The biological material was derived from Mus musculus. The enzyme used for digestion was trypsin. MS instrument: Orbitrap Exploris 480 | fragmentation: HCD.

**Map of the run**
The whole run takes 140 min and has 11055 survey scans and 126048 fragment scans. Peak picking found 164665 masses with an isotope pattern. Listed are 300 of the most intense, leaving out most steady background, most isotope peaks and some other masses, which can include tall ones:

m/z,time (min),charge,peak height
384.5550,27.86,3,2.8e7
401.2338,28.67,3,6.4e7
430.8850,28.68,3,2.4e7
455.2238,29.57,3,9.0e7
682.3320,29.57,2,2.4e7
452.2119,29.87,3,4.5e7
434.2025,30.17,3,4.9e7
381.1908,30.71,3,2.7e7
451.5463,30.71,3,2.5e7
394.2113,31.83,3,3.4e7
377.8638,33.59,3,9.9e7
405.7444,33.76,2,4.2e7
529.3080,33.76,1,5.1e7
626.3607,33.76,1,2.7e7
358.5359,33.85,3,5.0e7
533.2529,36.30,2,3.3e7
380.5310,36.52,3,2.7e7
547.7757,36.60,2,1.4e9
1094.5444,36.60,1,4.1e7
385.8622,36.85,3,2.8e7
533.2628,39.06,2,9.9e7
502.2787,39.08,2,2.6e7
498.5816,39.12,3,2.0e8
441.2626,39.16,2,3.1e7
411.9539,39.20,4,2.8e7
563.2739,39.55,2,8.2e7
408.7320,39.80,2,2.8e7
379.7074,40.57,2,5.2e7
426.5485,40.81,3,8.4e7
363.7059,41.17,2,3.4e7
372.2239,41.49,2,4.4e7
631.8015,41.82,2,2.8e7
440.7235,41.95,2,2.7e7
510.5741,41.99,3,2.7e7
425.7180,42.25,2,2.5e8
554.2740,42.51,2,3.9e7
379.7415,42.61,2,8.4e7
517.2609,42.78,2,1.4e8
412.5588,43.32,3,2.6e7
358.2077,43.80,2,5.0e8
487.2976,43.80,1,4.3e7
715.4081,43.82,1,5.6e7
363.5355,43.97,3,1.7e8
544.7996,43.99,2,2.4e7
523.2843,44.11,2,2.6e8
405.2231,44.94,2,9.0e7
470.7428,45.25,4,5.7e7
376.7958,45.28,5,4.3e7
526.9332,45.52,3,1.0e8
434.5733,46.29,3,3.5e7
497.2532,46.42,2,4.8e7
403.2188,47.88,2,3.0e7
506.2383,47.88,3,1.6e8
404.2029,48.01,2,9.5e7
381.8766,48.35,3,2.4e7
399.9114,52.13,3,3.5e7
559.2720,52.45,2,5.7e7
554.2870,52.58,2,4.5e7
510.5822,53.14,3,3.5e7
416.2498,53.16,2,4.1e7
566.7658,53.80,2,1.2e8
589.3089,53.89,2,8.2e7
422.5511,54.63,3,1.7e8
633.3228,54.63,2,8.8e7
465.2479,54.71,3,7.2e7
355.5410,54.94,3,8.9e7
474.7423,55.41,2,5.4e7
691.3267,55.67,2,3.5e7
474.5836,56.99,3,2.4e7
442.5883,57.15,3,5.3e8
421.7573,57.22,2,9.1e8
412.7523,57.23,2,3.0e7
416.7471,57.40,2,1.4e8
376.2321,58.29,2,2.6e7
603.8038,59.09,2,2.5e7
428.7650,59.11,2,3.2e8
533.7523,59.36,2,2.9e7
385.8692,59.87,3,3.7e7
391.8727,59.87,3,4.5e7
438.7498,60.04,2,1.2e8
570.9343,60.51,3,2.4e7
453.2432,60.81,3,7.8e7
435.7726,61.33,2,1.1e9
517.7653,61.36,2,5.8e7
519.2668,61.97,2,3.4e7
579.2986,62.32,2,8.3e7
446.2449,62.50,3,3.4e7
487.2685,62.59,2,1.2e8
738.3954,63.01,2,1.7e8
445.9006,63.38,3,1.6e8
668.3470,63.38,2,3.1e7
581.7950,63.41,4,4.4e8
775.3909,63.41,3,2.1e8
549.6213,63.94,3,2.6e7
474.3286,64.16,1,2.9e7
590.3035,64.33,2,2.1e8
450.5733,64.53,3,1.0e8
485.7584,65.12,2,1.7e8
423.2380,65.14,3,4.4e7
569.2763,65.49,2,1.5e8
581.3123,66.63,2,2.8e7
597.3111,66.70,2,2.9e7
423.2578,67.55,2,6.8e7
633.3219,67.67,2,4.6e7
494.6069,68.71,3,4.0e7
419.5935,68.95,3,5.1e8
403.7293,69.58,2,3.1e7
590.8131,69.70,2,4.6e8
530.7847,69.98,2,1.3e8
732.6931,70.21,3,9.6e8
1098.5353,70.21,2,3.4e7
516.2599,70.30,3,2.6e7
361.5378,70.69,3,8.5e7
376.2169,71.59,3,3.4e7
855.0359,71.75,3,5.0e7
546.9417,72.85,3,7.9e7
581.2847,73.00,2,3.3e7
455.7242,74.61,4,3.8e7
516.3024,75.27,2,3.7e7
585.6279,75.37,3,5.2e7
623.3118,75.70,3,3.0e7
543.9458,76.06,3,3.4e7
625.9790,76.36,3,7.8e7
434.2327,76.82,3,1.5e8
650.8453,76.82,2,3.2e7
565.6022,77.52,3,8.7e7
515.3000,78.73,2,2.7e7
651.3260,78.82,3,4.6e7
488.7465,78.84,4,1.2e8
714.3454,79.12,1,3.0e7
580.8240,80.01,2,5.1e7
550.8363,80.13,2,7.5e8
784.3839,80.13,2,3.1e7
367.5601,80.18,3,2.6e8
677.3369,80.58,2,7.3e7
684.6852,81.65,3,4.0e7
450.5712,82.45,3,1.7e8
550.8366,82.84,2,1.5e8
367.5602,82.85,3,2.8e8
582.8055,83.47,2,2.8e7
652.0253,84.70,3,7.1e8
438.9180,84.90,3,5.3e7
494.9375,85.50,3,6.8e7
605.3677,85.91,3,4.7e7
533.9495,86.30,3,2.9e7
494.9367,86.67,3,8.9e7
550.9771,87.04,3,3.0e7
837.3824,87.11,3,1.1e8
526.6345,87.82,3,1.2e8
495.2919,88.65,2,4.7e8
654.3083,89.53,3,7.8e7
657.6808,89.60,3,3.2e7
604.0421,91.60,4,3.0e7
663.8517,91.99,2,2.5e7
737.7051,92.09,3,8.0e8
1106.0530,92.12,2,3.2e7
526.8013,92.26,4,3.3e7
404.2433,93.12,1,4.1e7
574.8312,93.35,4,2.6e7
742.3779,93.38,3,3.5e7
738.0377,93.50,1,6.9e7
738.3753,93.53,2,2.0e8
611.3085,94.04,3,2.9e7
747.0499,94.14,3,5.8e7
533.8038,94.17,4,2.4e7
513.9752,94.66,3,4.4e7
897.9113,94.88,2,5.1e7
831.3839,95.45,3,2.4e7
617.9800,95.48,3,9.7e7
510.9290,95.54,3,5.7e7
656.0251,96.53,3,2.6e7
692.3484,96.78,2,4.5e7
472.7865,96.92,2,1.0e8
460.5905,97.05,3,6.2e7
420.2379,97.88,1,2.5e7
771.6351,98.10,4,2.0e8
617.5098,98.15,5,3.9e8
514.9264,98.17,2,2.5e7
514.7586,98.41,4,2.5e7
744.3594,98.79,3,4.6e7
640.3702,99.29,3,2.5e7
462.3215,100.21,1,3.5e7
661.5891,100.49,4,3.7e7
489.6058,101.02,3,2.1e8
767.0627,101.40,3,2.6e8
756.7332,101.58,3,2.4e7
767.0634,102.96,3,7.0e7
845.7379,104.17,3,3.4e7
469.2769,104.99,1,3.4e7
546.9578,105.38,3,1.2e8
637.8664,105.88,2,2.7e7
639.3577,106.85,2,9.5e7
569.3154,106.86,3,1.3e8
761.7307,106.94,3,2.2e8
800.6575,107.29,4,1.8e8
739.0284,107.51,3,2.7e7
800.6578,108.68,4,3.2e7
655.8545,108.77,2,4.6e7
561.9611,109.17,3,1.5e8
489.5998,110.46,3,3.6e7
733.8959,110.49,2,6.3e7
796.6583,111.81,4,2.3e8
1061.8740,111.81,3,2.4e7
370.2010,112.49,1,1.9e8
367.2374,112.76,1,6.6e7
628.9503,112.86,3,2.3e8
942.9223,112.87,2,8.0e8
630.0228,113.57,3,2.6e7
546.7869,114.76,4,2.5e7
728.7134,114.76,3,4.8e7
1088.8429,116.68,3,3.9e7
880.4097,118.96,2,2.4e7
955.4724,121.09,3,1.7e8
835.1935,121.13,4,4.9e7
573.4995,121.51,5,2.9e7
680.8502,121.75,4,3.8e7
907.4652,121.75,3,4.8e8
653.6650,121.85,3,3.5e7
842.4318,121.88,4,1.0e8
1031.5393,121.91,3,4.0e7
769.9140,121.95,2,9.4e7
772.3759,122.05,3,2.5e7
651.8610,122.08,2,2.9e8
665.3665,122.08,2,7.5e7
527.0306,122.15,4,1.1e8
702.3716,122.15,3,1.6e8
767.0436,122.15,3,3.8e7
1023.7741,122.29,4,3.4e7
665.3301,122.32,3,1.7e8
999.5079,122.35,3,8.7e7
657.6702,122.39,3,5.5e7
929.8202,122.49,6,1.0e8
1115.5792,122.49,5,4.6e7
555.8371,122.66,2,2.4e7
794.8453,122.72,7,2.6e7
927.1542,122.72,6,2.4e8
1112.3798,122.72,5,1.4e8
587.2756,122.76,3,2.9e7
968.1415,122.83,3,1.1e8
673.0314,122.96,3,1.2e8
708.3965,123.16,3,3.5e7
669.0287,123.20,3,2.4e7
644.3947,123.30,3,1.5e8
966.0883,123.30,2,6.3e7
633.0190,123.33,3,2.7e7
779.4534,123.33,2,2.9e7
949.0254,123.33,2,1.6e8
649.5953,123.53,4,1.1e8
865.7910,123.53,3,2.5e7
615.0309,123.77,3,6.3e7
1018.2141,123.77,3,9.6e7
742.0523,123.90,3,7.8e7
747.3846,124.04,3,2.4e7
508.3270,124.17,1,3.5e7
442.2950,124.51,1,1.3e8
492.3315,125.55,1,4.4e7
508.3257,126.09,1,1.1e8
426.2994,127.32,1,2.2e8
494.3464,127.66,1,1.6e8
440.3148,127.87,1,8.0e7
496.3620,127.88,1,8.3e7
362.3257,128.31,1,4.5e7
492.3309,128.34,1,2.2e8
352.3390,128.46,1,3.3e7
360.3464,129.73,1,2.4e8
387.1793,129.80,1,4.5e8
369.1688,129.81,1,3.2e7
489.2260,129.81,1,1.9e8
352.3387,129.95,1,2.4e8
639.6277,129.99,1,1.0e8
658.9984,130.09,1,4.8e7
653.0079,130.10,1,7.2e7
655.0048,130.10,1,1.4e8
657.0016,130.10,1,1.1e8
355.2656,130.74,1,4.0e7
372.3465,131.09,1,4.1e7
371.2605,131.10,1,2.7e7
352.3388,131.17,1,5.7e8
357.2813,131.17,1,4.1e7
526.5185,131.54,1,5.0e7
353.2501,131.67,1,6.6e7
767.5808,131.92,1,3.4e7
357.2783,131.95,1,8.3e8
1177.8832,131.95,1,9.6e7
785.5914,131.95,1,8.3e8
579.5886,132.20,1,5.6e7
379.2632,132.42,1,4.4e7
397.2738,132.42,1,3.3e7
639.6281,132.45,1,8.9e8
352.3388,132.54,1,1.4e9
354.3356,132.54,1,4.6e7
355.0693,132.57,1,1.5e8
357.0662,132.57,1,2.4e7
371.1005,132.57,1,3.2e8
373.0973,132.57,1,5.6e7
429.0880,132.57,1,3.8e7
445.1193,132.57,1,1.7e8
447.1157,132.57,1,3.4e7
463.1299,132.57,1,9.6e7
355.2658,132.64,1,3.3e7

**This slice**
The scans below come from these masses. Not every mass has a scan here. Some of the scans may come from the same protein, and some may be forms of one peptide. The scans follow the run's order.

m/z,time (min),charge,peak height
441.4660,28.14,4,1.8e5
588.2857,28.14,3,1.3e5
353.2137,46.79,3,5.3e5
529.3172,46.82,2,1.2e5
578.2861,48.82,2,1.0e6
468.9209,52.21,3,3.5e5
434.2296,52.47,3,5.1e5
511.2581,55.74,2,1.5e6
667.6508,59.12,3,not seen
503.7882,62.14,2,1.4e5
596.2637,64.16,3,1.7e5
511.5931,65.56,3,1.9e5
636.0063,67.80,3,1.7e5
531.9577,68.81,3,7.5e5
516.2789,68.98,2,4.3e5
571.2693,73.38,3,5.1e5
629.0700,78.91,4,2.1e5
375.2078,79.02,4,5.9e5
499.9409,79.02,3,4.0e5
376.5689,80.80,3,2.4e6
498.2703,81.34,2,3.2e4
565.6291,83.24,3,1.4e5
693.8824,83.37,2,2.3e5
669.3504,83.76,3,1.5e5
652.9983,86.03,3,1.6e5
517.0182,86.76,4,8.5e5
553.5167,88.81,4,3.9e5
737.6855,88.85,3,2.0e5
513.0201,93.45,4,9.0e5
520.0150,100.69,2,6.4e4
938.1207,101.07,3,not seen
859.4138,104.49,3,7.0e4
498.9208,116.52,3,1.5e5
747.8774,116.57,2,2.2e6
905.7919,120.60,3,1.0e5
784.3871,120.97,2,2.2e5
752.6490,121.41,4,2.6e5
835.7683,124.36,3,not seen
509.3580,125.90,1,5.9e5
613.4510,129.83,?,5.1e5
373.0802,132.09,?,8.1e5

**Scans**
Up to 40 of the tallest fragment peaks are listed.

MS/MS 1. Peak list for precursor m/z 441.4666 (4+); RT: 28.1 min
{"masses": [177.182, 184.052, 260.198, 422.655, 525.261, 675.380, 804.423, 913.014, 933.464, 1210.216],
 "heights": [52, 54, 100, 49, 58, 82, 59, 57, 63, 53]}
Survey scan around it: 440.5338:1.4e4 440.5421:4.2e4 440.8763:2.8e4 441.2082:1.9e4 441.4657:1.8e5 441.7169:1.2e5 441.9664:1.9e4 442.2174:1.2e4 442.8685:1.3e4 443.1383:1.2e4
Fragment assignments:
y2+	260.198
y6+	675.380
y7+	804.423
y8+	933.464
Possible sequences:
1. LKDEETNEESGRDLK, fairly high
From: Erbin (Erbin, Q80TH2)

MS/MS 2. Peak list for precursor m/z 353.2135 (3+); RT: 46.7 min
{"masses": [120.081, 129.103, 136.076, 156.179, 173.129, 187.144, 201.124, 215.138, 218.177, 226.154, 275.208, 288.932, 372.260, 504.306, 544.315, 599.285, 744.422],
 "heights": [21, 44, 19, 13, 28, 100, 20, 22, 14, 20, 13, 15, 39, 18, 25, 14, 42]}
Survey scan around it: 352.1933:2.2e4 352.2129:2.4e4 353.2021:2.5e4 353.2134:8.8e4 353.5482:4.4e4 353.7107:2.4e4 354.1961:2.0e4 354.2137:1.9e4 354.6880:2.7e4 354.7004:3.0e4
Fragment assignments:
y2+	275.208
y3+	372.260
y5+	544.315
y7+	744.422
b2+	215.138
y1-H2O+	129.103
a2+	187.144
int(SI-CO)	173.129
int(SI)	201.124
int(PK)	226.154
Possible sequences:
1. TIVSIGDPKK, high
From: Serine/threonine-protein kinase PAK 2 (Pak2, Q8CIN4)

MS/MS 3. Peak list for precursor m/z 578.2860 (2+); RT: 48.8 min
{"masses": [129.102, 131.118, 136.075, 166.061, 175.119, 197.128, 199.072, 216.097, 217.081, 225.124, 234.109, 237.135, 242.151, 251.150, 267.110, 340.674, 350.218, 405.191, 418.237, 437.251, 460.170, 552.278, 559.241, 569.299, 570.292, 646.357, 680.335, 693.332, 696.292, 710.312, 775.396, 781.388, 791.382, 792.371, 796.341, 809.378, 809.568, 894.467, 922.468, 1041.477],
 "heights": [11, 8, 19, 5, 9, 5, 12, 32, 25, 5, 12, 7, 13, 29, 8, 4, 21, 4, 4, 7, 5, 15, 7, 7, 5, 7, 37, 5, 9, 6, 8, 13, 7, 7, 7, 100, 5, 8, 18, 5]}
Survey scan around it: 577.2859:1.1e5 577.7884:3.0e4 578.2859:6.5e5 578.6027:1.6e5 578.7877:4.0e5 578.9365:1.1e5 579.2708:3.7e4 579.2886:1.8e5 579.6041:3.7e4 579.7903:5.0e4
Fragment assignments:
y2+	234.109
b2+	251.150
b3+	350.218
b4+	437.251
b5+	552.278
b6+	680.335
b6++	340.674
b7+	809.378
b7++	405.191
b8+	922.468
y2-H2O+	216.097
y2-NH3+	217.081
a7+	781.388
a8+	894.467
int(HV)	237.135
int(LQ)	242.151
int(SDQE)	460.170
Possible sequences:
1. IHVSDQELQS, high
From: Ubiquitin-like modifier-activating enzyme 1 (Uba1, Q02053)

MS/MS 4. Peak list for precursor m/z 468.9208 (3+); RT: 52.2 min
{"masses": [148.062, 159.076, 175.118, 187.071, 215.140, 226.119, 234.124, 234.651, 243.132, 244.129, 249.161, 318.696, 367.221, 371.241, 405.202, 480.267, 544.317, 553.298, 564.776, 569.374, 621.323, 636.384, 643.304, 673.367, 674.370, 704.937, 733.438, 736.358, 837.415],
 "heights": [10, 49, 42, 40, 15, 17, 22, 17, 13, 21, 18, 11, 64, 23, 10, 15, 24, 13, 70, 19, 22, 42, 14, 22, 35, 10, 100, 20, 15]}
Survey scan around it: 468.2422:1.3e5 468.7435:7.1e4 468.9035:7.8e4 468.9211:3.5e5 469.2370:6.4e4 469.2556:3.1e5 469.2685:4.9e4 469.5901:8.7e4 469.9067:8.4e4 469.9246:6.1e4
Fragment assignments:
y1+	175.118
y3+	371.241
y4++	234.651
y6+	636.384
y6++	318.696
y7+	733.438
y7++	367.221
y10++	553.298
y12++	674.370
b2+	187.071
y9-NH3++	480.267
a2+	159.076
int(EL-CO)	215.140
int(EL)	243.132
int(DK)	244.129
Possible sequences:
1. GELEDKPPAPPVR, high
From: Serine/threonine-protein kinase PAK 2 (Pak2, Q8CIN4)

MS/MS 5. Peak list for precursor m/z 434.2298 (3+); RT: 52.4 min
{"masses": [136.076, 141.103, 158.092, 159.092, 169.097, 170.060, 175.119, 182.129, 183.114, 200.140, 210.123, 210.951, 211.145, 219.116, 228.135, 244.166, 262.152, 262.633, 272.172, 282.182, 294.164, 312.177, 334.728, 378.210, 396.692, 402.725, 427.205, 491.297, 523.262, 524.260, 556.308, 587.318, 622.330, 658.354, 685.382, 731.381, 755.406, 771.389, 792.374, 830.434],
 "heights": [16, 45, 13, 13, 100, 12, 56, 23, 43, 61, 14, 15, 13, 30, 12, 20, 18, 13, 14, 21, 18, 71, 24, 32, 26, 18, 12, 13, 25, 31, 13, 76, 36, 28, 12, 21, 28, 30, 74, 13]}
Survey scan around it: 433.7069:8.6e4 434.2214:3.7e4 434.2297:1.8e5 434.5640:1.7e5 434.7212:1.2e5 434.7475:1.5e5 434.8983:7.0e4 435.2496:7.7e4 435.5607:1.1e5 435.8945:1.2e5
Fragment assignments:
y1+	175.119
y2+	312.177
y3+	427.205
y4+	524.260
y4++	262.633
y7+	792.374
y7++	396.692
b2+	228.135
y1-NH3+	158.092
b2-H2O+	210.123
b4-H2O+	378.210
b5-H2O+	491.297
a2+	200.140
int(PAL)	282.182
Possible sequences:
1. QVPALPGNPDHR, high
From: Low affinity immunoglobulin gamma Fc region receptor II (Fcgr2, P08101)

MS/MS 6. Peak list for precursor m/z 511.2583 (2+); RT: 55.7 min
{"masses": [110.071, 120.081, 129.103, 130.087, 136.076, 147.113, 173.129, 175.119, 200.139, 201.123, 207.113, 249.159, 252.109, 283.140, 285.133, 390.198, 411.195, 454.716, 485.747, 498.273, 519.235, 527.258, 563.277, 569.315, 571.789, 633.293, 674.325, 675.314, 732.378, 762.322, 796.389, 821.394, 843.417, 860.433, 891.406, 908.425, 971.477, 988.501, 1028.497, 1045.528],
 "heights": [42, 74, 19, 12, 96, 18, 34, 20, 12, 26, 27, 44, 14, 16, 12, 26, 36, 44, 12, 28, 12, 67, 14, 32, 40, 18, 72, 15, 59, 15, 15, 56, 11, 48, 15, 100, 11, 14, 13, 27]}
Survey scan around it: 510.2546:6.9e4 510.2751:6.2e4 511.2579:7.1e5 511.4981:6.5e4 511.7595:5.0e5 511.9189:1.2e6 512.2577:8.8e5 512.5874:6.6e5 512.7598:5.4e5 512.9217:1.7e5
Fragment assignments:
y1+	147.113
y3+	390.198
y4+	527.258
y5+	674.325
y6+	821.394
y7+	908.425
y7++	454.716
b2+	201.123
y1-H2O+	129.103
y1-NH3+	130.087
y7-NH3+	891.406
a2+	173.129
int(HN)	252.109
int(FH)	285.133
int(SFFH)	519.235
imm H	110.071
imm F	120.081
Possible sequences:
1. ISFFHNEK, high
From: Low affinity immunoglobulin gamma Fc region receptor II (Fcgr2, P08101) (or a close relative)
Apparently also in the isolation window: LYDPGQQYASHVR [z=3] - y1+ 175.119, y5+ 569.315, y6+ 732.378, y7+ 860.433, y8+ 988.501

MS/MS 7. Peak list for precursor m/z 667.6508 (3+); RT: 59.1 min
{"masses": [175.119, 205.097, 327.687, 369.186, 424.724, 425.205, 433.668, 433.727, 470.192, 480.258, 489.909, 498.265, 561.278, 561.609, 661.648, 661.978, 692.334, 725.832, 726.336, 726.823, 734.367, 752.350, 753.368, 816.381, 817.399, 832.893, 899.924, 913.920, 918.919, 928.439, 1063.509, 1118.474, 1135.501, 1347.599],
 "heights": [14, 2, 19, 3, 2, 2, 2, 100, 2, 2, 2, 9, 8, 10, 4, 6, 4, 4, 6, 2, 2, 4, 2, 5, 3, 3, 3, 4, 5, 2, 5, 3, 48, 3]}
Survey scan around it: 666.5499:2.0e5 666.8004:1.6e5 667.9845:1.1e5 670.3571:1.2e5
Fragment assignments:
y1+	175.119
y4+	498.265
y5++	327.687
y7++	433.727
y14+++	561.278
b2+	205.097
b10+	1135.501
b13++	752.350
b16++	913.920
y4-H2O+	480.258
y7-H2O++	424.724
y12-NH3++	725.832
y14-NH3++	832.893
y16-NH3++	918.919
b10-NH3+	1118.474
parent-H2O+++	661.648
parent-NH3+++	661.978
int(RDP)	369.186
int(PDRPPE)	692.334
y14+++ isotope	561.609
y12-NH3++ isotope	726.336
Possible sequences:
1. FGDTLNESRDPDRPPER, fairly high
From: BTB/POZ domain-containing protein KCTD12 (Kctd12, Q6WVG3)

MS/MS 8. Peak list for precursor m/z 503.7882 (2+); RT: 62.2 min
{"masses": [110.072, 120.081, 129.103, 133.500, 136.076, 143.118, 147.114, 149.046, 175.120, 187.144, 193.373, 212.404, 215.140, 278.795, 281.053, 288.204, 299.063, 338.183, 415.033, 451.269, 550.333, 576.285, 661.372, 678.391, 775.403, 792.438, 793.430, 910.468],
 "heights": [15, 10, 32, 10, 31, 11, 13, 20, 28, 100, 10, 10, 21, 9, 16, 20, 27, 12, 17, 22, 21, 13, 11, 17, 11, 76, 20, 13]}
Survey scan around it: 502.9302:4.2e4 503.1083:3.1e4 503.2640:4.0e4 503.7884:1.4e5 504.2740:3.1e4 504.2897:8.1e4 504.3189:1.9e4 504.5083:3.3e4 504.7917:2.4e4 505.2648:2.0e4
Fragment assignments:
y1+	175.120
y2+	338.183
y3+	451.269
y4+	550.333
y5+	678.391
y6+	792.438
b2+	215.140
y5-NH3+	661.372
y6-NH3+	775.403
a2+	187.144
imm Y	136.076
Possible sequences:
1. TLNQVLYR, high
From: Z-DNA-binding protein 1 (Zbp1, Q9QY24)

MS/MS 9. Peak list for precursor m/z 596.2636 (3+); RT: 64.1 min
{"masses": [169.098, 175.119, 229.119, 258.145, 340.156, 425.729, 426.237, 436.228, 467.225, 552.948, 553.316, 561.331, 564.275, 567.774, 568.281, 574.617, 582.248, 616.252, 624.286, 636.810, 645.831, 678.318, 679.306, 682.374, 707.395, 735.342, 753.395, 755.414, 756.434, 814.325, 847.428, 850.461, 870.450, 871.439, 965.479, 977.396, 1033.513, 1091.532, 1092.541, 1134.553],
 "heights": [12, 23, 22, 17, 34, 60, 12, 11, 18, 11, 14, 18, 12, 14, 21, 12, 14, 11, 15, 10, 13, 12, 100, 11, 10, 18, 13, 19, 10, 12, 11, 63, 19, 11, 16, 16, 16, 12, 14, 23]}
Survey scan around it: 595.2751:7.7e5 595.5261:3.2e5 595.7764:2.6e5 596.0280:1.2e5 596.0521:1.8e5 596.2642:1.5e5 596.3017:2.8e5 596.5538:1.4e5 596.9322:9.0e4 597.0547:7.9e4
Fragment assignments:
y1+	175.119
y3+	467.225
y4+	582.248
y5+	679.306
y5++	340.156
b5+	616.252
Possible sequences:
1. DENKEDYTIPDEYR, fairly high
From: Matrin-3 (Matr3, Q8K310)

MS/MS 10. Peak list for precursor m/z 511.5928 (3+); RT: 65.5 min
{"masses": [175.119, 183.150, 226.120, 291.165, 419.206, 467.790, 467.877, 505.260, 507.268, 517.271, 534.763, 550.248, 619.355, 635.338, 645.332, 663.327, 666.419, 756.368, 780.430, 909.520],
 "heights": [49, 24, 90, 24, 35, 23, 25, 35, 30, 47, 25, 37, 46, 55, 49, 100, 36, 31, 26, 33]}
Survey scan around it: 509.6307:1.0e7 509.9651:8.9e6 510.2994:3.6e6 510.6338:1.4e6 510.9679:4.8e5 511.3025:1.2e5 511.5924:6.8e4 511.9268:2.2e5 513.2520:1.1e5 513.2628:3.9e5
Fragment assignments:
y1+	175.119
y4+	517.271
y5+	645.332
b3+	419.206
b4+	550.248
b5+	663.327
y6-NH3+	756.368
a5+	635.338
int(PQ)	226.120
Possible sequences:
1. FRDMLPQQNIDR, high
From: Stimulator of interferon genes protein (Sting1, Q3TBT3)

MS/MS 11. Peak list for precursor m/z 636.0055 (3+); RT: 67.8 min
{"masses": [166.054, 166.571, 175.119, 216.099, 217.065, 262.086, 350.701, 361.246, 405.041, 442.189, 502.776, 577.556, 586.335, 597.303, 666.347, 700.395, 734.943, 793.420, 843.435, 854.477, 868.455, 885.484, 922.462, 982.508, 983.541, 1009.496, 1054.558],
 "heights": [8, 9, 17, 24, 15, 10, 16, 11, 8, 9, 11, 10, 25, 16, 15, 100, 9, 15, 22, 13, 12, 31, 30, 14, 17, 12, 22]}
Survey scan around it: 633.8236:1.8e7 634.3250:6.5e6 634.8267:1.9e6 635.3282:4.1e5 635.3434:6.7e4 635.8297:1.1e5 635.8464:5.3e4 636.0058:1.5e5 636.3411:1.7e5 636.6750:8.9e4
Fragment assignments:
y1+	175.119
y6+	700.395
y6++	350.701
y8+	885.484
b6+	597.303
b8+	793.420
b9+	922.462
y8-NH3+	868.455
int(PKDPVE)	666.347
Possible sequences:
1. AANPKDPVEVGQPSEVLR, fairly high
From: ETS-related transcription factor Elf-1 (Elf1, Q60775)

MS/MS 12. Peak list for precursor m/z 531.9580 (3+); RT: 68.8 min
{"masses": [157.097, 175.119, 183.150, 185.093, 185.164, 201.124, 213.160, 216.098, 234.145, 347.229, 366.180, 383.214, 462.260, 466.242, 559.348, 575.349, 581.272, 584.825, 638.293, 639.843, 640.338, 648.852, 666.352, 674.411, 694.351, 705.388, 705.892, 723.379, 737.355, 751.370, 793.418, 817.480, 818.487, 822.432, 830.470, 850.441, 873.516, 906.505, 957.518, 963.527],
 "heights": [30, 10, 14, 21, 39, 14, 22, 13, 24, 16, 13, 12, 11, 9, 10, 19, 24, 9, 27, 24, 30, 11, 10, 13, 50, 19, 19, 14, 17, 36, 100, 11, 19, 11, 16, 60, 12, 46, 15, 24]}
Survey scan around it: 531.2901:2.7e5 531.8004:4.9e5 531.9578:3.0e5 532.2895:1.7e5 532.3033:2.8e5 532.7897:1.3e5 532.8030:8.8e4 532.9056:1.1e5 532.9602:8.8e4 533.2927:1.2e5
Fragment assignments:
y2+	234.145
y3+	347.229
y4+	462.260
y5+	575.349
y6+	674.411
y8+	873.516
y11++	584.825
y12++	648.852
y13++	705.388
b2+	185.093
y12-H2O++	639.843
y12-NH3++	640.338
a2+	157.097
y13++ isotope	705.892
Possible sequences:
1. SPLQASHAQVLDLSK, high
From: Leucine-rich repeat-containing protein 25 (Lrrc25, Q8K1T1)

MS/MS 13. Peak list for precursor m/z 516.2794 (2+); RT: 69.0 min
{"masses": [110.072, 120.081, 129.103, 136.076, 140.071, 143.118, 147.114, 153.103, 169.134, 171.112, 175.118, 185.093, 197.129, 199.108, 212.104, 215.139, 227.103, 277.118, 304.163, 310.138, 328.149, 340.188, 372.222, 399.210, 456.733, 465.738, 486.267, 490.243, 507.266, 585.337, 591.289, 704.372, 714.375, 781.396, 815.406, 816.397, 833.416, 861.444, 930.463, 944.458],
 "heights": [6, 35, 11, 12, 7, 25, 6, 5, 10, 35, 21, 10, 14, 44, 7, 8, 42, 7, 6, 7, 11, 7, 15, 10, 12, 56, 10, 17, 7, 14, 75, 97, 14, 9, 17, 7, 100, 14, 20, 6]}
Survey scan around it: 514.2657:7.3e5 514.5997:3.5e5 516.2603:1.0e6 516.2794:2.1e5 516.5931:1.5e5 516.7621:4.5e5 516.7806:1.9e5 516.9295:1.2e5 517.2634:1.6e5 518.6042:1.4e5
Fragment assignments:
y1+	147.114
y3+	372.222
y4+	486.267
y5+	585.337
y6+	714.375
y7+	861.444
b2+	171.112
y1-H2O+	129.103
b2-H2O+	153.103
a2+	143.118
parent-H2O++	507.266
imm F	120.081
Possible sequences:
1. GLFEVNPQK, high
From: Adipocyte plasma membrane-associated protein (Apmap, Q9D7N9)

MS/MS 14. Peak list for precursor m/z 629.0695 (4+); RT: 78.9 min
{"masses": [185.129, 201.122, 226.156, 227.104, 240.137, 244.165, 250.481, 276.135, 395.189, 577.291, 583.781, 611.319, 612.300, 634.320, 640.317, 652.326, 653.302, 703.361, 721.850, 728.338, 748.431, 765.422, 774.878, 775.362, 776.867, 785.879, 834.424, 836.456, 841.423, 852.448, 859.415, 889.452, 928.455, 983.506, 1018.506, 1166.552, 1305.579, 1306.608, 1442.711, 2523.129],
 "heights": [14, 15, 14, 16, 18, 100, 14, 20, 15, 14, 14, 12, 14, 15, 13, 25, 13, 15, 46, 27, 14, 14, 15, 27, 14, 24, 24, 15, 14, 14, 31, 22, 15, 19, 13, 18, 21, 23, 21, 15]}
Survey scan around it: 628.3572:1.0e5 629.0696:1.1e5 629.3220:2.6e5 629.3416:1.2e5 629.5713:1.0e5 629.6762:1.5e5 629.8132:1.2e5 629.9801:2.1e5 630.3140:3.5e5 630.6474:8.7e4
Fragment assignments:
y2+	244.165
y6+	703.361
y8+	889.452
y9+	1018.506
y14++	774.878
b6+	652.326
b7+	765.422
b8+	852.448
b12++	634.320
y2-H2O+	226.156
b2-H2O+	240.137
b8-H2O+	834.424
int(PAPE)	395.189
Possible sequences:
1. EKPAPELSLSSQDLESVSKEDPK, fairly high
From: DNA fragmentation factor subunit alpha (Dffa, O54786)

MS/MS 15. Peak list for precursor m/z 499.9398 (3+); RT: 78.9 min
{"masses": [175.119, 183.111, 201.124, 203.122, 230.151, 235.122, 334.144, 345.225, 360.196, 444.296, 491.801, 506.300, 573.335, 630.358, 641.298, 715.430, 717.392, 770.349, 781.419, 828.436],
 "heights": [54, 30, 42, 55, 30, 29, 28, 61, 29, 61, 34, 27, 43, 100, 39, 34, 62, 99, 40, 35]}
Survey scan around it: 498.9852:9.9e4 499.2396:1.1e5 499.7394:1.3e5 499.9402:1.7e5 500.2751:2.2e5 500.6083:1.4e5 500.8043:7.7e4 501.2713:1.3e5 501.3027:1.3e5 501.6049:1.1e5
Fragment assignments:
y1+	175.119
y3+	345.225
y4+	444.296
y5+	573.335
y6+	630.358
y7+	717.392
b4+	506.300
b6+	781.419
Possible sequences:
1. KLTYQFSGEVLGR, high
From: Spi-1 proto-oncogene (Spi1, A0AAA9WUS1)

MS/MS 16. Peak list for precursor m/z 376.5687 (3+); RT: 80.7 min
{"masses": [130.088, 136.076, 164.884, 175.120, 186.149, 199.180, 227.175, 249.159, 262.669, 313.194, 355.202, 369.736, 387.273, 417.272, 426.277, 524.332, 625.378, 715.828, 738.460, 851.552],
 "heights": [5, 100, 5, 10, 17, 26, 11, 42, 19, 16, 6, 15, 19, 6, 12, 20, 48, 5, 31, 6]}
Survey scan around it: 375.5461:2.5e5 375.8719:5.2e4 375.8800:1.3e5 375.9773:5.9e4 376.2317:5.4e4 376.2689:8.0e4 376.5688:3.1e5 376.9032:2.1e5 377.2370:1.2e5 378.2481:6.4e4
Fragment assignments:
y1+	175.120
y3+	387.273
y4+	524.332
y4++	262.669
y5+	625.378
y5++	313.194
y6+	738.460
y6++	369.736
y7+	851.552
y7++	426.277
y7-H2O++	417.272
a2+	249.159
int(II-CO)	199.180
int(II)	227.175
imm Y	136.076
Possible sequences:
1. YIILTHVIR, high
From: Engulfment and cell motility protein 1 (Elmo1, Q8BPU7)

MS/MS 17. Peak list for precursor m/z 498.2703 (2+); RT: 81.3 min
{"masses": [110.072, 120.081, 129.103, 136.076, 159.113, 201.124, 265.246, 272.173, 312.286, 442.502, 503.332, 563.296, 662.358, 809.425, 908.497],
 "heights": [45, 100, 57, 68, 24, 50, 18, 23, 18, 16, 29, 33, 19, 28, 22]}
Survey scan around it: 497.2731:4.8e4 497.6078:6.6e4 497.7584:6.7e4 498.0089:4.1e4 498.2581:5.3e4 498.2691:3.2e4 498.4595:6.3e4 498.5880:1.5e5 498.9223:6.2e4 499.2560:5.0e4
Fragment assignments:
y2+	272.173
y5+	563.296
y6+	662.358
y7+	809.425
y8+	908.497
a2+	159.113
imm F	120.081
Possible sequences:
1. SVFVSGFPR, high
From: Speckle targeted PIP5K1A-regulated poly(A) polymerase (Tut1, Q8R3F9)

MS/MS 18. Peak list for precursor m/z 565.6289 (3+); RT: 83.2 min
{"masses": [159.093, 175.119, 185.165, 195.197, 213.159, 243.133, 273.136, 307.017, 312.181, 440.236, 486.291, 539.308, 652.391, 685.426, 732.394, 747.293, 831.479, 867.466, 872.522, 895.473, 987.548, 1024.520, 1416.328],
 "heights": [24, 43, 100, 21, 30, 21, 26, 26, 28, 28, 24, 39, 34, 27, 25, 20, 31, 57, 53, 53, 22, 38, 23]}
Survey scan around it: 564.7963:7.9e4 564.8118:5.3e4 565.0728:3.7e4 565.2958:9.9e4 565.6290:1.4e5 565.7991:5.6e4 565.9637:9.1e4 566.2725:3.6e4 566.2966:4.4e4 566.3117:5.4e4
Fragment assignments:
y1+	175.119
y2+	312.181
y3+	440.236
y4+	539.308
y5+	652.391
y7+	895.473
y8+	1024.520
b2+	213.159
a2+	185.165
int(LE)	243.133
Possible sequences:
1. VLESELEDQLVQHR, high
From: Pericentrin (kendrin) (Pcnt, F8VPV0)

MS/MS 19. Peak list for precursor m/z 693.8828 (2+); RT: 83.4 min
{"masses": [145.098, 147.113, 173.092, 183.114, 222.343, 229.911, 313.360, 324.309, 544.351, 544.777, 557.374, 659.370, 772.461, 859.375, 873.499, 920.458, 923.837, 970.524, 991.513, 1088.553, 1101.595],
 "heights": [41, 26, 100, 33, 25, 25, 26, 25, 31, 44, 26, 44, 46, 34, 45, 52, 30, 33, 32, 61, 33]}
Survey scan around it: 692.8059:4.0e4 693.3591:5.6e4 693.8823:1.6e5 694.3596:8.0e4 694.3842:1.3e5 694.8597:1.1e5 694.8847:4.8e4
Fragment assignments:
y1+	147.113
y5+	544.351
y6+	659.370
y7+	772.461
y8+	873.499
y10+	1101.595
b2+	173.092
y9-NH3+	970.524
a2+	145.098
Possible sequences:
1. TALNNTLDLANVK, high
From: WASH complex subunit 5 (Washc5, Q8C2E7)

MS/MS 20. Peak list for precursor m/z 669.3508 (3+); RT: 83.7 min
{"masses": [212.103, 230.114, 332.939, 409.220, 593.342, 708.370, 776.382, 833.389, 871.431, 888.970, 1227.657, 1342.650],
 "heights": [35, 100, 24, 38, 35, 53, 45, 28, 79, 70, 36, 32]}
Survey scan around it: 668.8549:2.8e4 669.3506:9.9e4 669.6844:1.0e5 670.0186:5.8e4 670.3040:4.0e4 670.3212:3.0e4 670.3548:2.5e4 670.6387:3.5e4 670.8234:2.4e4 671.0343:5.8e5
Fragment assignments:
y3+	409.220
y5+	593.342
y6+	708.370
y7+	871.431
y15++	888.970
b2+	230.114
b2-H2O+	212.103
Possible sequences:
1. TQLIAHDKEVYDIAFSR, fairly high
From: DDB1- and CUL4-associated factor 7 (Dcaf7, P61963)

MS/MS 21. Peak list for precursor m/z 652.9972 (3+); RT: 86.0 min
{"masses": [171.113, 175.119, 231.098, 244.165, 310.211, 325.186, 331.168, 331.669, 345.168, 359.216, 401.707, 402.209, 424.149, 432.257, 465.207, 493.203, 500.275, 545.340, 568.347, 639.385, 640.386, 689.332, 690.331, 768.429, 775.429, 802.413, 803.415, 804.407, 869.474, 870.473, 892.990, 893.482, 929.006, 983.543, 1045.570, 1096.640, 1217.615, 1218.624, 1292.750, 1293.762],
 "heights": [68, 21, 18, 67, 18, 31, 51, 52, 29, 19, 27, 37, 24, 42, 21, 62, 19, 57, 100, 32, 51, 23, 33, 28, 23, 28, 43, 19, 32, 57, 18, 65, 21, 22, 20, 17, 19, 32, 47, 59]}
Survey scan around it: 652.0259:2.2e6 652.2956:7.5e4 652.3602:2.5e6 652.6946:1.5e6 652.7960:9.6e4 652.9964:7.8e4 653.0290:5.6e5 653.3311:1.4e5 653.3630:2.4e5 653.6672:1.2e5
Fragment assignments:
y1+	175.119
y4+	432.257
y5+	545.340
y10+	1045.570
Possible sequences:
1. EGYHNPTISGENLIGLSR, low
From: General transcription factor 3C polypeptide 5 (Gtf3c5, Q8R2T8), if the peptide is right
Apparently also in the isolation window: VAPEEHPVLLTEAPLNPK [z=3] - b2+ 171.113, y2+ 244.165, y5+ 568.347, y6+ 639.385, y7+ 768.429, y8+ 869.474

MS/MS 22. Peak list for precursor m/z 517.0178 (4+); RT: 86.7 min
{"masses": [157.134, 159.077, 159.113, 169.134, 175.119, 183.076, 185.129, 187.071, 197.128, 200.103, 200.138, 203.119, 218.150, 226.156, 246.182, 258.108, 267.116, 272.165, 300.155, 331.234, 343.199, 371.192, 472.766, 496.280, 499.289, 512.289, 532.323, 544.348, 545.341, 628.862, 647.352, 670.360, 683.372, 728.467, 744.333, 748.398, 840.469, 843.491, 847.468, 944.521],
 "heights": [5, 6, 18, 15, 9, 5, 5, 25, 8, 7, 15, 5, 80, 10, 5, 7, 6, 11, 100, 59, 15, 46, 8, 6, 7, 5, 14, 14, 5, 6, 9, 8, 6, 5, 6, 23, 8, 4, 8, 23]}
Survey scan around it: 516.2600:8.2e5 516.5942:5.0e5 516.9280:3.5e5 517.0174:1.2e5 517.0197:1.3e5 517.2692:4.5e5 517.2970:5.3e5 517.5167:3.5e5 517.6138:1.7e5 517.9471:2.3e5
Fragment assignments:
y1+	175.119
y4+	532.323
y5+	647.352
y6+	748.398
y7+	847.468
y8+	944.521
y8++	472.766
y13+++	512.289
b2+	200.103
b2-NH3+	183.076
Possible sequences:
1. AQM[Oxidation]SPHDIPKPVTDFLPR, fairly high
From: Leucine-rich repeat-containing protein 25 (Lrrc25, Q8K1T1)

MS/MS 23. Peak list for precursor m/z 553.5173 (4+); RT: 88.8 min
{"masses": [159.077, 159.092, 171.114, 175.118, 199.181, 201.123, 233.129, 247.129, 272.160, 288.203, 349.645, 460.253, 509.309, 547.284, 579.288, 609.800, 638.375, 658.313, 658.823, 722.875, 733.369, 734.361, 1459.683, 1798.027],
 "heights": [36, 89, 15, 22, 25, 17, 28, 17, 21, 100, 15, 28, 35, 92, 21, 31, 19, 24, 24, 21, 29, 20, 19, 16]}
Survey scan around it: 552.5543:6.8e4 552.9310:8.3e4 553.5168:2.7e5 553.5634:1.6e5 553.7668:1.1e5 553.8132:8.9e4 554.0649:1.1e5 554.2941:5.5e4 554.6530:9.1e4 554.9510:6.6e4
Fragment assignments:
y1+	175.118
y2+	288.203
y4+	460.253
y5+	547.284
y6+	733.369
y12+	1459.683
b2+	159.077
b3+	272.160
b11++	609.800
b12++	658.313
b7-H2O+	734.361
imm W	159.092
Possible sequences:
1. SALLDDHLHSEPYWSGDLR, high
From: SUN domain-containing protein 2 (Sun2, Q8BJS4)

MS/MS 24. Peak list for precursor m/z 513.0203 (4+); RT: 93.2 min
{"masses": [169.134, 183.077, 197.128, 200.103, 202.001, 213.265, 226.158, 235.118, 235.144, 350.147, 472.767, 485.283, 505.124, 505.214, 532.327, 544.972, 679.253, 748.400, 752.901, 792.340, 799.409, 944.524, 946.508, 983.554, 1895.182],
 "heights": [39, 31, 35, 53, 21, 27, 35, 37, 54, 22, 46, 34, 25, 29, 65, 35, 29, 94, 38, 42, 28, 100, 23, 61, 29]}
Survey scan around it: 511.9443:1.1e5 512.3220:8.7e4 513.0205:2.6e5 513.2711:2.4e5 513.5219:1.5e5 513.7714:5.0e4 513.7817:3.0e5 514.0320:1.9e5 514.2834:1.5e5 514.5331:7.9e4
Compared with scan 22, this peptide measures about 15.99 Da lighter. Recurring here: scan 22's b2+, y4+, y6+, y8+ and y8++.
Fragment assignments:
y4+	532.327
y6+	748.400
y8+	944.524
y8++	472.767
b2+	200.103
b2-NH3+	183.077
int(PHD)	350.147
Possible sequences:
1. AQMSPHDIPKPVTDFLPR, low
From: Leucine-rich repeat-containing protein 25 (Lrrc25, Q8K1T1), if the peptide is right

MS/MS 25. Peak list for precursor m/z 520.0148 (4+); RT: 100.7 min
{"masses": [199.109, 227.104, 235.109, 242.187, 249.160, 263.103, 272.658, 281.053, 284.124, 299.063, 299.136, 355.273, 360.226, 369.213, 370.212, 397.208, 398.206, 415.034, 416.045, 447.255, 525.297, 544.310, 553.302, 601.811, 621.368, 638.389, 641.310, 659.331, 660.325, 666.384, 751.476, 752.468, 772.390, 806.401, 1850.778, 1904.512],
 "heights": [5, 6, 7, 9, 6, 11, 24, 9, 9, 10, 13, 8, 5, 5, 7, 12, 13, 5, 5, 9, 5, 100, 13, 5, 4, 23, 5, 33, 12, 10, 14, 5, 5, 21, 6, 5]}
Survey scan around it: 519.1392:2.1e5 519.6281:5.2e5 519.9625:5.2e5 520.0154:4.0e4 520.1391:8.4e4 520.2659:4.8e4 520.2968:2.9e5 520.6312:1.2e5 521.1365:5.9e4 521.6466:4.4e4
Fragment assignments: no assignments
Possible sequences: no peptide assigned

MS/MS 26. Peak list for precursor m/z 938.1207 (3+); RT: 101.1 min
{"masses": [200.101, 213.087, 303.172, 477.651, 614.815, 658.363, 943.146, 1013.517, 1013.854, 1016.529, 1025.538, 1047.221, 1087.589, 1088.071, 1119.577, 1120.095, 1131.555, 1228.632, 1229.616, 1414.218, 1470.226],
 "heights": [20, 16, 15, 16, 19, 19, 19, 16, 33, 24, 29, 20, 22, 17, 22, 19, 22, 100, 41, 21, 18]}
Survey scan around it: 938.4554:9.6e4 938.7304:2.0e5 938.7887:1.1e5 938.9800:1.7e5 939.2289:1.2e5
Fragment assignments:
y6+	658.363
y10+	1016.529
y11+	1131.555
y12+	1228.632
y12++	614.815
y4-NH3++	200.101
Possible sequences:
1. DETLETEKAQYYLPDGSTIEIGPSR, low
From: Alpha-centractin (Actr1a, P61164), if the peptide is right

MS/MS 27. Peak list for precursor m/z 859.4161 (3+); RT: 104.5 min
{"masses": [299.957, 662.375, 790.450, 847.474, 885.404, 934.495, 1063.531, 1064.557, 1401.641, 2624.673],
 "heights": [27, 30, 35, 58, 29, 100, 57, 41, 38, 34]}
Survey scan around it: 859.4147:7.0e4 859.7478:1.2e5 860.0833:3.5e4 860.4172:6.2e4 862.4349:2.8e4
Fragment assignments:
y6+	662.375
y8+	790.450
y9+	847.474
y10+	934.495
y11+	1063.531
b16-NH3++	885.404
Possible sequences:
1. YSEDRIGMVDYALESGGASVISTR, low
From: SUN domain-containing protein 2 (Sun2, Q8BJS4), if the peptide is right

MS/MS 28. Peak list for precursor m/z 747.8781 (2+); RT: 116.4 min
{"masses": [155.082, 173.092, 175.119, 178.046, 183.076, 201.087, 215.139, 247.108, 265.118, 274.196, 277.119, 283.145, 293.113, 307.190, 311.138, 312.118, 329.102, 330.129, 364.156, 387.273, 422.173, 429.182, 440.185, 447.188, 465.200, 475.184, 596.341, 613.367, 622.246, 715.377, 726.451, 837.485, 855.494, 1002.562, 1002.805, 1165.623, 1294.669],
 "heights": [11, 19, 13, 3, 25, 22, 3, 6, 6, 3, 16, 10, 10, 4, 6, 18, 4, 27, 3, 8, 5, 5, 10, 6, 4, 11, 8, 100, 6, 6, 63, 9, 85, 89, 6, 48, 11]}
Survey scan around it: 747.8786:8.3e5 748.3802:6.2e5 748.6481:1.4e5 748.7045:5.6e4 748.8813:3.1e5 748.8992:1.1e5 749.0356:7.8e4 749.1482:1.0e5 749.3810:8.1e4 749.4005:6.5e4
Fragment assignments:
y1+	175.119
y3+	387.273
y5+	613.367
y6+	726.451
y7+	855.494
y8+	1002.562
y9+	1165.623
y10+	1294.669
b2+	201.087
b3+	330.129
y5-NH3+	596.341
y7-H2O+	837.485
b2-H2O+	183.076
b3-H2O+	312.118
b4-H2O+	475.184
b5-H2O+	622.246
a2+	173.092
int(EY-CO)	265.118
int(FE)	277.119
int(YF-CO)	283.145
int(EY)	293.113
int(YF)	311.138
int(EYF-H2O)	422.173
int(EYF)	440.185
Possible sequences:
1. EAEYFELPELVR, high
From: BTB/POZ domain-containing protein KCTD12 (Kctd12, Q6WVG3)

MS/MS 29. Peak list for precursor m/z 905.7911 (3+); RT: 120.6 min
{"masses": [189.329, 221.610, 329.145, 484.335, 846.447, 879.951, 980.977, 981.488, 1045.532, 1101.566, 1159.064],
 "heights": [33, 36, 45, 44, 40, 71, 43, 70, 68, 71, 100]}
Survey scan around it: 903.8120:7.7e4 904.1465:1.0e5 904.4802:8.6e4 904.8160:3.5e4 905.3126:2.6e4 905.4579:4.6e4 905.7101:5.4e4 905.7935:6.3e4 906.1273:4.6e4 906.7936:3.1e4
Fragment assignments:
y7+	846.447
y16++	879.951
y18++	980.977
y20++	1101.566
y21++	1159.064
int(NVD)	329.145
Possible sequences:
1. AINVDLQSDAALQVDISDALSERDR via the M+1 peak, low
From: Sorting nexin-6 (Snx6, Q6P8X1), if the peptide is right

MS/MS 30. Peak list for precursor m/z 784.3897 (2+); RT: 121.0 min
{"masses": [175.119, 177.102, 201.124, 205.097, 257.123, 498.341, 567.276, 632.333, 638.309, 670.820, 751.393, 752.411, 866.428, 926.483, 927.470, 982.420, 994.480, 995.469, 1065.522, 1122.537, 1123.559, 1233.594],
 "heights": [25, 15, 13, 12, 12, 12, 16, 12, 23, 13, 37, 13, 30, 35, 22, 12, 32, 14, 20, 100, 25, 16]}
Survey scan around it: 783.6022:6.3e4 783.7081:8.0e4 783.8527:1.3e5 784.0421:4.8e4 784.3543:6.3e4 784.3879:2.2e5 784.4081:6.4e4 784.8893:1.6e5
Fragment assignments:
y1+	175.119
y4+	567.276
y5+	638.309
y6+	751.393
y7+	866.428
y8+	994.480
y9+	1065.522
y10+	1122.537
int(GF-CO)	177.102
int(GF)	205.097
int(QGA)	257.123
Possible sequences:
1. LGFQGAQDLANMFR, high
From: NmrA-like family domain-containing protein 1 (Nmral1, Q8K2T1)

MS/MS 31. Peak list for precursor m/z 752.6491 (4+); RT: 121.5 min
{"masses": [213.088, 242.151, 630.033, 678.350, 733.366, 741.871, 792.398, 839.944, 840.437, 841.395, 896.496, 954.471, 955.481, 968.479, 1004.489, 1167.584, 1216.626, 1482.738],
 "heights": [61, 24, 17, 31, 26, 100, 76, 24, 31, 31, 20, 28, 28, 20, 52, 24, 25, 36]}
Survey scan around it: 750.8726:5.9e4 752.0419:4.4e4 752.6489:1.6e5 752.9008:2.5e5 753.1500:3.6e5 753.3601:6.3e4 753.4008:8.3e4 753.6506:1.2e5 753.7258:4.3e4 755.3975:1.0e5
Fragment assignments:
y9+	841.395
y10+	954.471
y12+	1167.584
y15+	1482.738
y15++	741.871
y17++	839.944
y18++	896.496
b7+	678.350
b8+	792.398
b10+	1004.489
b12+	1216.626
y15-NH3++	733.366
int(PD)	213.088
int(LAG)	242.151
y10+ isotope	955.481
Possible sequences:
1. HIADLAGNPDLVLPVPAFNVINGGSHAGNK, fairly high
From: Beta-enolase (Eno3, P21550)

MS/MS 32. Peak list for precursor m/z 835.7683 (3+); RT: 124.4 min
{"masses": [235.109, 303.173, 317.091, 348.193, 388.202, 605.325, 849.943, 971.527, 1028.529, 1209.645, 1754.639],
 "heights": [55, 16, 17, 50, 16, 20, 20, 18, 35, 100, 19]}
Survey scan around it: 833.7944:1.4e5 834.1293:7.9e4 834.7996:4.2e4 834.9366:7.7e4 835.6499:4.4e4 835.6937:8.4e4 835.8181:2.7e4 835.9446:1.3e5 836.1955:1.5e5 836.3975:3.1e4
Fragment assignments: no assignments
Possible sequences: unassigned

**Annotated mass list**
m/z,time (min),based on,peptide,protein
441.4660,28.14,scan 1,LKDEETNEESGRDLK,Erbin
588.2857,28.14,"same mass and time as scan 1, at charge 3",LKDEETNEESGRDLK,Erbin
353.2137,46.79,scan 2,TIVSIGDPKK,Pak2
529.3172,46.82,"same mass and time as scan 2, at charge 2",TIVSIGDPKK,Pak2
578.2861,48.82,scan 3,IHVSDQELQS,Uba1
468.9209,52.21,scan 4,GELEDKPPAPPVR,Pak2
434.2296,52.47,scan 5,QVPALPGNPDHR,Fcgr2
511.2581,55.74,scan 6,ISFFHNEK,Fcgr2 (or a close relative)
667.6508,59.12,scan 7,FGDTLNESRDPDRPPER,Kctd12
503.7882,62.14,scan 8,TLNQVLYR,Zbp1
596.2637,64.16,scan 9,DENKEDYTIPDEYR,Matr3
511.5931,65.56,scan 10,FRDMLPQQNIDR,Sting1
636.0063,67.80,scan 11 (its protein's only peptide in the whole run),AANPKDPVEVGQPSEVLR,Elf1 (rests on one peptide)
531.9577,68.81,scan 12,SPLQASHAQVLDLSK,Lrrc25
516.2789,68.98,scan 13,GLFEVNPQK,Apmap
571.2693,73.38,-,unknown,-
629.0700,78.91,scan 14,EKPAPELSLSSQDLESVSKEDPK,Dffa
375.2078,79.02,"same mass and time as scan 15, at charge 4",KLTYQFSGEVLGR,Spi1
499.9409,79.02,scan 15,KLTYQFSGEVLGR,Spi1
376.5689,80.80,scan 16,YIILTHVIR,Elmo1
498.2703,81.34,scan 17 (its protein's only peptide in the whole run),SVFVSGFPR,Tut1 (rests on one peptide)
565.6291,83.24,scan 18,VLESELEDQLVQHR,Pcnt
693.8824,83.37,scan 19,TALNNTLDLANVK,Washc5
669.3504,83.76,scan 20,TQLIAHDKEVYDIAFSR,Dcaf7
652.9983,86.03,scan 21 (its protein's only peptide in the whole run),EGYHNPTISGENLIGLSR (uncertain),"Gtf3c5, if the peptide is right (rests on one peptide)"
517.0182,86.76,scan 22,AQM[Oxidation]SPHDIPKPVTDFLPR,Lrrc25
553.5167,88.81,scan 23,SALLDDHLHSEPYWSGDLR,Sun2
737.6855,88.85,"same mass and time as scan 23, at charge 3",SALLDDHLHSEPYWSGDLR,Sun2
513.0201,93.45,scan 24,AQMSPHDIPKPVTDFLPR (uncertain),"Lrrc25, if the peptide is right"
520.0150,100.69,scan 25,unknown,-
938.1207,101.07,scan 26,DETLETEKAQYYLPDGSTIEIGPSR (uncertain),"Actr1a, if the peptide is right"
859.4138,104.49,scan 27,YSEDRIGMVDYALESGGASVISTR (uncertain),"Sun2, if the peptide is right"
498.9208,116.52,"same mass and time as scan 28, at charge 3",EAEYFELPELVR,Kctd12
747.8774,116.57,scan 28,EAEYFELPELVR,Kctd12
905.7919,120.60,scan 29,AINVDLQSDAALQVDISDALSERDR via the M+1 peak (uncertain),"Snx6, if the peptide is right"
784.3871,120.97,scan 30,LGFQGAQDLANMFR,Nmral1
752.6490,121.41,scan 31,HIADLAGNPDLVLPVPAFNVINGGSHAGNK,Eno3
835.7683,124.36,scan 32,unknown,-
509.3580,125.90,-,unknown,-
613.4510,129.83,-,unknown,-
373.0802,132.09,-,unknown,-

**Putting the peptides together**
- Scans 2 and 4: 2 peptides of Serine/threonine-protein kinase PAK 2 (Pak2, Q8CIN4). These scans cover residues 5-17 and 238-247 of its 524 residues.
- Scans 5 and 6: 2 peptides of Low affinity immunoglobulin gamma Fc region receptor II (Fcgr2, P08101). These scans cover residues 149-156 and 240-251 of its 330 residues. 1 of the peptides could also come from a close relative.
- Scans 7 and 28: 2 peptides of BTB/POZ domain-containing protein KCTD12 (Kctd12, Q6WVG3). These scans cover residues 116-127 and 251-267 of its 327 residues.
- Scans 12 and 22: 2 peptides of Leucine-rich repeat-containing protein 25 (Lrrc25, Q8K1T1). These scans cover residues 60-74 and 208-225 of its 297 residues. Scan 24 may belong here too.